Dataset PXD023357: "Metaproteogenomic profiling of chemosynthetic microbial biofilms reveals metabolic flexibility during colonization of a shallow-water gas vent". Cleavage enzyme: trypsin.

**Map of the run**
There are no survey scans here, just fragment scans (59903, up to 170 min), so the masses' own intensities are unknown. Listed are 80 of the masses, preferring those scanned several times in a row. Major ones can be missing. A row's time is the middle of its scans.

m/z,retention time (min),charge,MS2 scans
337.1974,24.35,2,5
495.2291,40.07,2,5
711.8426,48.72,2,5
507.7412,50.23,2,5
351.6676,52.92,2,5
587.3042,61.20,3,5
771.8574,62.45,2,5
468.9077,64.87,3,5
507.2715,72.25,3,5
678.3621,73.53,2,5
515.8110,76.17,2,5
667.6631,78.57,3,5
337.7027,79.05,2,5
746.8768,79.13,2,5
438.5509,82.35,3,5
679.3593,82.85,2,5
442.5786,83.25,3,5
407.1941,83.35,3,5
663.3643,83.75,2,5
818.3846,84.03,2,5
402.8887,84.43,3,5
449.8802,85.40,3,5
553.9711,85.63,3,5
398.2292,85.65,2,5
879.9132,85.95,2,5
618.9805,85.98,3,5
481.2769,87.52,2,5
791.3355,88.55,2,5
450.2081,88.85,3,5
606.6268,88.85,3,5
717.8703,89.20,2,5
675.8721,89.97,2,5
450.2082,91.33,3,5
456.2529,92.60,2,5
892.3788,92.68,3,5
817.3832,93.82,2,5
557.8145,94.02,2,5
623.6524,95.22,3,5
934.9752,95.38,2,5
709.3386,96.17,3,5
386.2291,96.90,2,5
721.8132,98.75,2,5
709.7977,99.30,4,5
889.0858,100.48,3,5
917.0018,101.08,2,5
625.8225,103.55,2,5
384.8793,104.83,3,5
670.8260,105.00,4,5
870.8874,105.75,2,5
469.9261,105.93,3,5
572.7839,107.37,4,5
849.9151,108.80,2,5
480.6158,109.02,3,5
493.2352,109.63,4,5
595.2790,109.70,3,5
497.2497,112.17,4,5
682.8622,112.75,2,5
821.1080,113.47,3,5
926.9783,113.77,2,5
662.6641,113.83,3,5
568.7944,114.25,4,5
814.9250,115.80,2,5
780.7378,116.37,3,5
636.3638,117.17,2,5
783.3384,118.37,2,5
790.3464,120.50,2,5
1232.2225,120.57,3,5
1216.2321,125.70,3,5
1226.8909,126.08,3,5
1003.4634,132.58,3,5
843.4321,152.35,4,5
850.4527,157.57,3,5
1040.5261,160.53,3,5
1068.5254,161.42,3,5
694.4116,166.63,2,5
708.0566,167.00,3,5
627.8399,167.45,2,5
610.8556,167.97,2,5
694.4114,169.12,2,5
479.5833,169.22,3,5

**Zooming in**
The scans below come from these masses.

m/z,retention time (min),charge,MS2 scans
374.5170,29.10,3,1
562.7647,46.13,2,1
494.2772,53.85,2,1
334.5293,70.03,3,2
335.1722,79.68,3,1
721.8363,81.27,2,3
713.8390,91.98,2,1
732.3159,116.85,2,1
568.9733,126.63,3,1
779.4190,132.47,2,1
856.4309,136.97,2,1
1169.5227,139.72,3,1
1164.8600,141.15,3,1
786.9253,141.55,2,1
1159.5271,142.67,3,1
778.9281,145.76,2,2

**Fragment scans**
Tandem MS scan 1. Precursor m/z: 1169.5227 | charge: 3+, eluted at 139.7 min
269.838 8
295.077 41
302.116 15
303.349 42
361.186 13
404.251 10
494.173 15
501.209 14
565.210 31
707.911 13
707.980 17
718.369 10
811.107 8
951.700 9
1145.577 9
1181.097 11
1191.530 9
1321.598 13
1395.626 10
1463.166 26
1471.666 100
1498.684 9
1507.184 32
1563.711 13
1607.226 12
Proposed peptide: MM(+31.99)AQAPGFSTAWENSLQEAEREYEANESGLK (0.20) / M(+31.99)MAQAPGFSTAWENSLQEAEREYEANESGLK (0.20)
Peak assignments, taking the likeliest candidate:
- y26(2+), 1471.666
- b2, 295.077
- y27(2+), 1507.184
- b5, 565.210
- y26-NH3(2+), 1463.166
- b4, 494.173
- internal-AWEN, 501.209
- y7, 718.369
- y4, 404.251
- y27-NH3(2+), 1498.684
- y20(2+), 1191.530

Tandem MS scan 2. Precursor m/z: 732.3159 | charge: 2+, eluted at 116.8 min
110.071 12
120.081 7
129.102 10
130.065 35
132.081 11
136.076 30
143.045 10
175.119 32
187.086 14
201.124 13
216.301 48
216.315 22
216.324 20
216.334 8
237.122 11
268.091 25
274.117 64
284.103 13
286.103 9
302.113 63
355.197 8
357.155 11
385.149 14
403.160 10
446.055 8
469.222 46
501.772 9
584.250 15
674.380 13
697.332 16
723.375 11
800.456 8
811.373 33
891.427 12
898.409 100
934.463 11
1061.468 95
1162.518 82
Proposed peptide: DWTYSNIDYMR (0.99)
Peak assignments:
- y7, 898.409
- y8, 1061.468
- y9, 1162.518
- a2, 274.117
- b2, 302.113
- y3, 469.222
- y6, 811.373
- y1, 175.119
- immonium Y, 136.076
- y5, 697.332
- y4, 584.250
- b3-H2O, 385.149
- b2-H2O, 284.103
- b3, 403.160

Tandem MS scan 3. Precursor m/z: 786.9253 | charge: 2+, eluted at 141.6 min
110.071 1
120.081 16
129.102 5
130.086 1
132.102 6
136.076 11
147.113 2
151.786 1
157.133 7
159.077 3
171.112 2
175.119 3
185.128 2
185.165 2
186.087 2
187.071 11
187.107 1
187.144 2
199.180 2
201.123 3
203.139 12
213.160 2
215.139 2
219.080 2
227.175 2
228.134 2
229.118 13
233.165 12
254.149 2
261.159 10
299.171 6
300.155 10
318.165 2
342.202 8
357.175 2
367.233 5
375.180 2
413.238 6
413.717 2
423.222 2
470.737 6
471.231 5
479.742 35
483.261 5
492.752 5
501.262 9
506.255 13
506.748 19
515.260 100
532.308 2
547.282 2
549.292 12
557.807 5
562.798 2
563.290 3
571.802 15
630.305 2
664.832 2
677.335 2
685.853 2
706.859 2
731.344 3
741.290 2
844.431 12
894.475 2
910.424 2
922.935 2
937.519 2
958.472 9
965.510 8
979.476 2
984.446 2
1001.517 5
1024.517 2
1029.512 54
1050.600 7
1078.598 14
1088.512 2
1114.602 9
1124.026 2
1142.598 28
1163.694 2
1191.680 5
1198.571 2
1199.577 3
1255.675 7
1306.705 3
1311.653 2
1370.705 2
Proposed peptide: AM(+15.99)RPSATLNAIIDAI (0.99)
Peak assignments:
- b10(2+), 515.260
- b10, 1029.512
- b9(2+), 479.742
- b11, 1142.598
- b10-NH3(2+), 506.748
- b11(2+), 571.802
- b11-CH4SO, 1078.598
- b10-H2O(2+), 506.255
- internal-ID, 229.118
- b8, 844.431
- y2, 203.139
- internal-DA, 187.071
- y3-H2O, 300.155
- a11, 1114.602
- b9, 958.472
- internal-IID, 342.202
- b10-CH4SO, 965.510
- b12, 1255.675
- b9-H2O(2+), 470.737
- internal-LNA, 299.171
- y1, 132.102
- y4-H2O, 413.238
- b12-CH4SO, 1191.680
- b9-NH3(2+), 471.231
- a10, 1001.517
- internal-SA, 159.077
- b11-NH3(2+), 563.290
- b7, 731.344
- b13-CH4SO, 1306.705
- internal-ID-CO, 201.123
- internal-II-CO, 199.180
- internal-NA, 186.087
- internal-LN, 228.134
- internal-II, 227.175
- b11-H2O(2+), 562.798
- y2-H2O, 185.128
- internal-TL, 215.139
- b13(2+), 685.853
- b3, 375.180
- b6, 630.305
- b13, 1370.705
- y3, 318.165
- b8-H2O(2+), 413.717
- b9-CH4SO, 894.475
- internal-PSAT, 357.175
- internal-TL-CO, 187.144
- b2, 219.080

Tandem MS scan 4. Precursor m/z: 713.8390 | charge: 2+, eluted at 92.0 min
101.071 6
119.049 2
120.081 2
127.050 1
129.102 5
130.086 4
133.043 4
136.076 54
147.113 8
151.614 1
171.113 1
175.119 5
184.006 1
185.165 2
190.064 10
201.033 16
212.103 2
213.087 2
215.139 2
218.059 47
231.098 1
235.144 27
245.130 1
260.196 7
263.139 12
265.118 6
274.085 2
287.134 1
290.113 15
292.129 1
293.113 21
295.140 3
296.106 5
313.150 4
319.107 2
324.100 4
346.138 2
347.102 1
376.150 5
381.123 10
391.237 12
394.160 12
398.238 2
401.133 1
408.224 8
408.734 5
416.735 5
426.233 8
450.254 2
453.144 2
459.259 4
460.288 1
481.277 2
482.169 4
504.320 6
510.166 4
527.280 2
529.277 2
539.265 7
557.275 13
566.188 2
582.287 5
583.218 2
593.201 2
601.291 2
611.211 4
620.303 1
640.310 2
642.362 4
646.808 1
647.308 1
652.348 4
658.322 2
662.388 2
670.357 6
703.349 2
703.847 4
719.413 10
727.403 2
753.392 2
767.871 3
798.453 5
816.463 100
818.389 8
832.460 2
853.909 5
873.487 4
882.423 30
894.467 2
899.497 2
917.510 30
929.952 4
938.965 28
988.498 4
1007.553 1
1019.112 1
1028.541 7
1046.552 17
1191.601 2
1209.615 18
Proposed peptide: GC(+57.02)YETPGGTIMLK (0.99)
Peak assignments:
- y8, 816.463
- immonium Y, 136.076
- b2, 218.059
- y9, 917.510
- internal-YE, 293.113
- y11, 1209.615
- y10, 1046.552
- internal-PGGTIM, 557.275
- internal-YET, 394.160
- y3, 391.237
- b3, 381.123
- y7, 719.413
- a2, 190.064
- y1, 147.113
- internal-PGGTI, 426.233
- y2, 260.196
- y10-H2O, 1028.541
- internal-YE-CO, 265.118
- y4, 504.320
- internal-YET-H2O, 376.150
- y1-H2O, 129.102
- internal-C(+57.02)Y-CO, 296.106
- y8-H2O, 798.453
- y8(2+), 408.734
- internal-TPGG, 313.150
- b4, 510.166
- a4, 482.169
- immonium C(cam), 133.043
- y9(2+), 459.259
- y1-NH3, 130.086
- b5, 611.211
- internal-C(+57.02)Y, 324.100
- internal-PGG, 212.103
- y11-H2O, 1191.601
- a5, 583.218
- internal-ET-H2O, 213.087
- internal-TI, 215.139
- b5-H2O, 593.201
- internal-C(+57.02)YE, 453.144
- y9-H2O, 899.497
- y6, 662.388
- y9-H2O(2+), 450.254
- internal-ET, 231.098
- internal-IM, 245.130

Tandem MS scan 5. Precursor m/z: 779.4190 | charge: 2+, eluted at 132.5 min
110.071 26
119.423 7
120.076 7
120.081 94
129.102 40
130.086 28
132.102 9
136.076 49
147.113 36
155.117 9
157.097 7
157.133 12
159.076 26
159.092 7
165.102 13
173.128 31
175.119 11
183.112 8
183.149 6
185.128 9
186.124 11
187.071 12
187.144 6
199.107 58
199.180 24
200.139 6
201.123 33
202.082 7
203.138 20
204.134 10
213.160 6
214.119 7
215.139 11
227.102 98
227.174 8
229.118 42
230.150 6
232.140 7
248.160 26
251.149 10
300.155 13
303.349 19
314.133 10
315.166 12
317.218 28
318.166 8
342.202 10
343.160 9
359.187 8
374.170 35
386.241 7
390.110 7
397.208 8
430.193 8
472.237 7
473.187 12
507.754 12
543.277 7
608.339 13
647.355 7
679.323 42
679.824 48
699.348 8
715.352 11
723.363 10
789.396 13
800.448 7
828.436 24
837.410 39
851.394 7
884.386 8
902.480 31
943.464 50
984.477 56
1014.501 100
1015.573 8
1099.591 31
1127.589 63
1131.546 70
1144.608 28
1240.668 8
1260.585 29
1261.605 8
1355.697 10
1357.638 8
Relative to scan 3, this peptide measures about 15.01 Da lighter. Recurring here: scan 3's y1, y2 and y3. Moved by the same mass, divided by the ion's charge: that scan's b9 to 943.464, b9(2+) to 472.237, b10 to 1014.501, b10(2+) to 507.754, b11 to 1127.589.
Proposed peptide: AMRPSATLN(+0.98)AIIDAI (0.99)
Peak assignments:
- b10, 1014.501
- b11, 1127.589
- b9, 943.464
- a11, 1099.591
- b8, 828.436
- y2, 203.138
- y3-H2O, 300.155
- b10(2+), 507.754
- b7, 715.352
- b13, 1355.697
- y2-H2O, 185.128
- y1, 132.102
- b12, 1240.668
- y3, 318.166
- b3, 359.187
- y10, 1015.573
- a8, 800.448
- b5, 543.277
- b9(2+), 472.237

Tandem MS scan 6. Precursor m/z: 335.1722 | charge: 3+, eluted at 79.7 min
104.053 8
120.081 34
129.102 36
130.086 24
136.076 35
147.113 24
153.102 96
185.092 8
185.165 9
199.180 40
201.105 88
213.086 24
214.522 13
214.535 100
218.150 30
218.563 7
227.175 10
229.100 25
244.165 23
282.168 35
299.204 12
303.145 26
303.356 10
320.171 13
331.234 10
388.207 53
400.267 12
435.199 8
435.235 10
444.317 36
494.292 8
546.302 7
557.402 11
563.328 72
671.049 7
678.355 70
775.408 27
Proposed peptide: no confident match

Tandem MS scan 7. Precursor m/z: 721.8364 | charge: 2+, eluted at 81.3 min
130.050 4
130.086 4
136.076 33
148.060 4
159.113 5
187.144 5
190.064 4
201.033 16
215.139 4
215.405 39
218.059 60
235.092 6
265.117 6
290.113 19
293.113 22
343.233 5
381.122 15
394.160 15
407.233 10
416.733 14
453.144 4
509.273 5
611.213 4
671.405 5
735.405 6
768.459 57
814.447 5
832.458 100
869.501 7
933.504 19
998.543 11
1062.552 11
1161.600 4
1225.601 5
Against scan 4, the neutral mass is about 15.99 Da heavier. Shared peaks include that scan's b2, b3 and b5. Shifted by that mass, divided by the ion's charge: scan 4's y3 to 407.233, y7 to 735.405, y8 to 832.458, y8(2+) to 416.733, y9 to 933.504.
Proposed peptide: GC(+57.02)YETPGGTIM(+15.99)LK (0.99)
Peak assignments:
- y8, 832.458
- b2, 218.059
- y8-CH4SO, 768.459
- immonium Y, 136.076
- internal-YE, 293.113
- y9, 933.504
- internal-YET, 394.160
- b3, 381.122
- y8(2+), 416.733
- y10, 1062.552
- y3, 407.233
- y7, 735.405
- internal-YE-CO, 265.117
- y11, 1225.601
- y8-H2O, 814.447
- internal-TI-CO, 187.144
- y7-CH4SO, 671.405
- y3-CH4SO, 343.233
- internal-TI, 215.139
- b5, 611.213
- internal-C(+57.02)YE, 453.144
- y1-NH3, 130.086
- a2, 190.064

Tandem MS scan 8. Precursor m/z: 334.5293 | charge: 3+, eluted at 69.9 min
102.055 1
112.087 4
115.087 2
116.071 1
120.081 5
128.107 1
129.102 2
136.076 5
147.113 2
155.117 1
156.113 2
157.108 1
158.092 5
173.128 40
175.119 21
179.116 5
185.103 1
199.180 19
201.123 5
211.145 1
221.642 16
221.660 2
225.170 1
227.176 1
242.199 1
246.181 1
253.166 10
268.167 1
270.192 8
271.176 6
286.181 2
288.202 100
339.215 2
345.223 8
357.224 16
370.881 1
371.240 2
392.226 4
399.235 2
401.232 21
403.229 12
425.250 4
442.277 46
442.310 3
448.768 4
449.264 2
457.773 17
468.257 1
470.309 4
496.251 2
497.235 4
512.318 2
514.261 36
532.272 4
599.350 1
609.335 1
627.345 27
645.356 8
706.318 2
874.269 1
Proposed peptide: SLRLEDLR (0.99)
Peak assignments:
- y2, 288.202
- a2, 173.128
- y4-H2O, 514.261
- y5-H2O, 627.345
- y6(2+), 401.232
- y1, 175.119
- y7(2+), 457.773
- b3, 357.224
- y3, 403.229
- y2-H2O, 270.192
- y5, 645.356
- y2-NH3, 271.176
- y1-NH3, 158.092
- b2, 201.123
- b3(2+), 179.116
- y6-H2O(2+), 392.226
- b4, 470.309
- y4, 532.272
- immonium R-NH3, 112.087
- y7-H2O(2+), 448.768
- a4, 442.310
- internal-RLE, 399.235
- internal-LRLE, 512.318
- y7-NH3(2+), 449.264
- b3-H2O, 339.215
- y1-H2O, 157.108
- immonium E, 102.055
- b5, 599.350

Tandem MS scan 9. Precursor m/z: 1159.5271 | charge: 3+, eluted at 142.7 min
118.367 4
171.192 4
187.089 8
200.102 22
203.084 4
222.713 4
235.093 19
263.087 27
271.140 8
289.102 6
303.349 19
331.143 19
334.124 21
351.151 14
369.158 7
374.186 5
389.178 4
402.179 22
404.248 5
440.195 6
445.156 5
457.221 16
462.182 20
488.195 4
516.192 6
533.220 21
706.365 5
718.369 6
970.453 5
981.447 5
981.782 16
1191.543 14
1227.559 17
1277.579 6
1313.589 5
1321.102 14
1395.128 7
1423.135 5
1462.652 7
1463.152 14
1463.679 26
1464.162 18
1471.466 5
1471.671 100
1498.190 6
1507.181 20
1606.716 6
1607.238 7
Proposed peptide: MMAQAPGFSTAWENSLQEAEREYEANESGLK selected as M+2 (0.90)
Peak assignments:
- y26(2+), 1471.671
- b2, 263.087
- internal-MAQA, 402.179
- internal-AQ, 200.102
- b5, 533.220
- b3, 334.124
- b4, 462.182
- y27(2+), 1507.181
- a2, 235.093
- internal-MAQ, 331.143
- y20(2+), 1191.543
- y23(2+), 1321.102
- internal-AQA, 271.140
- y7, 718.369
- y22(2+), 1277.579
- y29(2+), 1606.716
- y27-H2O(2+), 1498.190
- b5-NH3, 516.192
- y4, 404.248
- b4-NH3, 445.156
- y25(2+), 1423.135
- internal-MA, 203.084
- internal-PGFS, 389.178

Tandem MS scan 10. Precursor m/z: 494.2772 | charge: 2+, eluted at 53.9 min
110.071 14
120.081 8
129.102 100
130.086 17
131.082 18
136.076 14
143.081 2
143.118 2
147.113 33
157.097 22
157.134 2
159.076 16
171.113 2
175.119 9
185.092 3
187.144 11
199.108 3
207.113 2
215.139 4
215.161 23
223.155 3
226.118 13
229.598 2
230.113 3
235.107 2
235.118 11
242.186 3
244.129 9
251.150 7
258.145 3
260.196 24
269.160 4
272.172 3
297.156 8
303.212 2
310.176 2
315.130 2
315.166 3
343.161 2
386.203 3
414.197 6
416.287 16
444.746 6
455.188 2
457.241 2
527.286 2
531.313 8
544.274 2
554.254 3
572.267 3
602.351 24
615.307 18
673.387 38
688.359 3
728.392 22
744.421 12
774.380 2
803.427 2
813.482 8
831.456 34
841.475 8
Proposed peptide: GVSAAADGVIK (0.99)
Peak assignments:
- a2, 129.102
- y7, 673.387
- y9, 831.456
- y1, 147.113
- y2, 260.196
- y6, 602.351
- b2, 157.097
- internal-SA-CO, 131.082
- y1-NH3, 130.086
- y4, 416.287
- internal-SA, 159.076
- b3-H2O, 226.118
- y8, 744.421
- b3, 244.129
- b4-H2O, 297.156
- y5, 531.313
- b7, 572.267
- b5, 386.203
- internal-SAA, 230.113
- internal-VSA, 258.145
- y2-H2O, 242.186
- b4, 315.166
- b7-H2O, 554.254
- internal-AA, 143.081
- a7, 544.274
- b6, 457.241
- internal-AADG, 315.130
- internal-ADGV, 343.161

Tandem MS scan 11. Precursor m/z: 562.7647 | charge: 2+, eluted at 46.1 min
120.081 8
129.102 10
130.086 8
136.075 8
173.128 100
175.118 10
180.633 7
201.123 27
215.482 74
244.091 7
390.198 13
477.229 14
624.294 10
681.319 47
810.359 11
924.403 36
Proposed peptide: SLNEGFSGGEK (0.99)
Peak assignments:
- a2, 173.128
- y7, 681.319
- y9, 924.403
- b2, 201.123
- y5, 477.229
- y4, 390.198
- y8, 810.359
- y1-H2O, 129.102
- y6, 624.294
- y1-NH3, 130.086
- immonium F, 120.081
- internal-NE, 244.091

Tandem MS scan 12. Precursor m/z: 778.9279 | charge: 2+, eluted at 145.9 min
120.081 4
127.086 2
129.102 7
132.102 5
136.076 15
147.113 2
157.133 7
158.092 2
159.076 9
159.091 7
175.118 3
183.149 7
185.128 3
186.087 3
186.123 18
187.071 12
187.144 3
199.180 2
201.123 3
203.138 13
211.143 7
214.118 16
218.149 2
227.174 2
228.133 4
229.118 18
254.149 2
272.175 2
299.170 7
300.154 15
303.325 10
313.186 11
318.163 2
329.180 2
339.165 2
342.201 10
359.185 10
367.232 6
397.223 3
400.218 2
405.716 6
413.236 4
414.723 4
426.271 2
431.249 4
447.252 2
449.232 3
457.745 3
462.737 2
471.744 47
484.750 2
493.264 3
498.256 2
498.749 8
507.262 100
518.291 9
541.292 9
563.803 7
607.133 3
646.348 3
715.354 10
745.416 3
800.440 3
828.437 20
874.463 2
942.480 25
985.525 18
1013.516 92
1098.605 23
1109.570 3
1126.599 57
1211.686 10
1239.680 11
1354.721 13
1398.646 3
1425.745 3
Against scan 5, the neutral mass is about 0.98 Da lighter. Recurring here: that scan's b3, b7, b8, y1, y2 and y3. Shifted by that mass, divided by the ion's charge: that scan's b9 to 942.480, b9(2+) to 471.744, b10 to 1013.516, b10(2+) to 507.262, b11 to 1126.599.
Proposed peptide: AMRPSATLNAIIDAI (0.99)
Peak assignments:
- b10(2+), 507.262
- b10, 1013.516
- b11, 1126.599
- b9(2+), 471.744
- b9, 942.480
- a11, 1098.605
- b8, 828.437
- internal-ID, 229.118
- a10, 985.525
- y3-H2O, 300.154
- b13, 1354.721
- y2, 203.138
- internal-DA, 187.071
- b12, 1239.680
- a12, 1211.686
- b7, 715.354
- b3, 359.185
- internal-IID, 342.201
- internal-SA, 159.076
- b10-NH3(2+), 498.749
- internal-LNA, 299.170
- b11(2+), 563.803
- b8-H2O(2+), 405.716
- y1, 132.102
- b8(2+), 414.723
- internal-LN, 228.133
- y4, 431.249
- y4-H2O, 413.236
- internal-ID-CO, 201.123
- y2-H2O, 185.128
- b14, 1425.745
- b11-NH3, 1109.570
- a8, 800.440
- internal-NA, 186.087
- internal-NA-CO, 158.092
- internal-II-CO, 199.180
- internal-ATLN, 400.218
- b10-H2O(2+), 498.256
- b9-H2O(2+), 462.737
- internal-TLN, 329.180
- internal-II, 227.174
- y3, 318.163

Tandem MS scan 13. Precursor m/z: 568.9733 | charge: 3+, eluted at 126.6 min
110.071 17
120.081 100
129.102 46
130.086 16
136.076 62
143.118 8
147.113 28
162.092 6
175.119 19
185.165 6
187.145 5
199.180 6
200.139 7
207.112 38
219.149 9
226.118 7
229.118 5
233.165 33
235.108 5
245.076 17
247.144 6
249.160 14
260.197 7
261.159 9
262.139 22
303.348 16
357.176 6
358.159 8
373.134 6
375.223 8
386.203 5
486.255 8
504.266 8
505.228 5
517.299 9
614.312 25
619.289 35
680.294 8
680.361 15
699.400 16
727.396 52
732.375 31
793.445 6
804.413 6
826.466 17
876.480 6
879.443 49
Proposed peptide: KIEEGGIVFIDEIDK (0.99)
Peak assignments:
- immonium F, 120.081
- b7, 727.396
- y7, 879.443
- y1-H2O, 129.102
- y5, 619.289
- internal-FI-CO, 233.165
- y6, 732.375
- y1, 147.113
- b6, 614.312
- y2, 262.139
- internal-DE, 245.076
- b8, 826.466
- y1-NH3, 130.086
- a7, 699.400
- internal-VF-CO, 219.149
- internal-FI, 261.159
- y4-H2O, 486.255
- y4, 504.266
- y3, 375.223
- internal-IDE, 358.159
- internal-EEGG, 373.134
- internal-EGGI, 357.176
- internal-VF, 247.144
- internal-FIDE, 505.228
- internal-ID, 229.118

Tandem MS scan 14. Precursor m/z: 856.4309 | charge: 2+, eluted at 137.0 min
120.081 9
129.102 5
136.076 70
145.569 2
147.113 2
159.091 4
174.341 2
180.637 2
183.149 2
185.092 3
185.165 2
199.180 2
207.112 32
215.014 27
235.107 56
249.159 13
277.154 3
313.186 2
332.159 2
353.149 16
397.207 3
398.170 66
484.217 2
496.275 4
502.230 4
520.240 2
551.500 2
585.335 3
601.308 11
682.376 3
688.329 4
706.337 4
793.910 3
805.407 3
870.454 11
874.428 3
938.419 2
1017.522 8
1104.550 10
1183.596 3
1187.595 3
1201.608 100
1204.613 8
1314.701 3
Proposed peptide: SFYIPSFSTSVVSYK (0.99)
Peak assignments:
- y11, 1201.608
- immonium Y, 136.076
- b3, 398.170
- b2, 235.107
- a2, 207.112
- internal-YI-CO, 249.159
- y11(2+), 601.308
- y8, 870.454
- y10, 1104.550
- immonium F, 120.081
- y9, 1017.522
- y1-H2O, 129.102
- y4, 496.275
- y6, 682.376
- internal-YI, 277.154
- y3, 397.207
- y11-H2O, 1183.596
- internal-PS, 185.092
- y12, 1314.701
- y1, 147.113
- internal-PSF, 332.159
- internal-PSFST, 520.240

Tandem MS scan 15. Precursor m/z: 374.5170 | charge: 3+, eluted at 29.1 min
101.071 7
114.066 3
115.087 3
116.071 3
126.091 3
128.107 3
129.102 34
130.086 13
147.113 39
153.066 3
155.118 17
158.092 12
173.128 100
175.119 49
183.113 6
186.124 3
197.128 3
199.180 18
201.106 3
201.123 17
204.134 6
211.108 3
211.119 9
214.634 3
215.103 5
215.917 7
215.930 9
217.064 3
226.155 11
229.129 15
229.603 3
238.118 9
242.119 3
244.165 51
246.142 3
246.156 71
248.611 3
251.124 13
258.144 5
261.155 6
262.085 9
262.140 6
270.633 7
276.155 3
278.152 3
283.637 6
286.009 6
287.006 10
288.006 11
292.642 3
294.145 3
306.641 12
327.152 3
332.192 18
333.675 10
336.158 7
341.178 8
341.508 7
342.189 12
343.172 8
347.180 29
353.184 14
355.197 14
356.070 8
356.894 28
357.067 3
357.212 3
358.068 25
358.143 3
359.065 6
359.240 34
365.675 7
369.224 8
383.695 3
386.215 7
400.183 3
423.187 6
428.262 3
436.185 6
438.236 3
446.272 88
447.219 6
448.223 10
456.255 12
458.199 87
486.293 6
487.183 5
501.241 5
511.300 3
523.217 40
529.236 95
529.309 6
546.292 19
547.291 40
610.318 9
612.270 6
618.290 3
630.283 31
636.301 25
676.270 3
Proposed peptide: ARDDAM(+15.99)SLAR (0.99)
Peak assignments:
- b5, 529.236
- y4, 446.272
- b4, 458.199
- y2, 246.156
- y1, 175.119
- y3, 359.240
- y2-NH3, 229.129
- prec-CH4SO(3+), 353.184
- y1-NH3, 158.092
- b2-NH3, 211.119
- b3, 343.172
- y5-CH4SO, 529.309
- b6-CH4SO, 612.270
- a5, 501.241
- b4(2+), 229.603
- b6, 676.270
- y4-H2O, 428.262
- y4-H2O(2+), 214.634

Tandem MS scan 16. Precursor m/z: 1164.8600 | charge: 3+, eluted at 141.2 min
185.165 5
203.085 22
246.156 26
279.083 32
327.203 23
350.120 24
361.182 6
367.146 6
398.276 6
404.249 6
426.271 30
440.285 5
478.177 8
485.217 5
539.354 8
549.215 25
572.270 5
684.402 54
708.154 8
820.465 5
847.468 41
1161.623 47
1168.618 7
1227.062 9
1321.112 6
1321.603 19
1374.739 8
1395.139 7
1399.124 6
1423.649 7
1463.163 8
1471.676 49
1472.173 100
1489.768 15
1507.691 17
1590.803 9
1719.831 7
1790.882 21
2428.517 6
Proposed peptide: M(+15.99)MAQAPGFSTAWENSLQEAEREYEANESGLK selected as M+2 (0.30) / MM(+15.99)AQAPGFSTAWENSLQEAEREYEANESGLK selected as M+2 (0.25)
Peak assignments, taking the likeliest candidate:
- y26(2+) 13C, 1472.173
- y26(2+), 1471.676
- b2, 279.083
- b5, 549.215
- b3, 350.120
- y23(2+) 13C, 1321.603
- y21(2+), 1227.062
- y26-NH3(2+), 1463.163
- b4, 478.177
- y4, 404.249
- y23(2+), 1321.112
- b5-CH4SO, 485.217

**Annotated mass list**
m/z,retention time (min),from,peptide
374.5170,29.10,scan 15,ARDDAM(+15.99)SLAR
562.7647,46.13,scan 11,SLNEGFSGGEK
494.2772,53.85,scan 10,GVSAAADGVIK
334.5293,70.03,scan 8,SLRLEDLR
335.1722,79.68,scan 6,no label
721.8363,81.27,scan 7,GC(+57.02)YETPGGTIM(+15.99)LK
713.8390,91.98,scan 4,GC(+57.02)YETPGGTIMLK
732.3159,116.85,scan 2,DWTYSNIDYMR
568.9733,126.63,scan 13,KIEEGGIVFIDEIDK
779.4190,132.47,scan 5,AMRPSATLN(+0.98)AIIDAI
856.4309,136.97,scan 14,SFYIPSFSTSVVSYK
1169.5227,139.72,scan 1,MM(+31.99)AQAPGFSTAWENSLQEAEREYEANESGLK (only a guess)
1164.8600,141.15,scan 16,M(+15.99)MAQAPGFSTAWENSLQEAEREYEANESGLK selected as M+2 (only a guess)
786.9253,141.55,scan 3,AM(+15.99)RPSATLNAIIDAI
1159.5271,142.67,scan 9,MMAQAPGFSTAWENSLQEAEREYEANESGLK selected as M+2
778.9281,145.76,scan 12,AMRPSATLNAIIDAI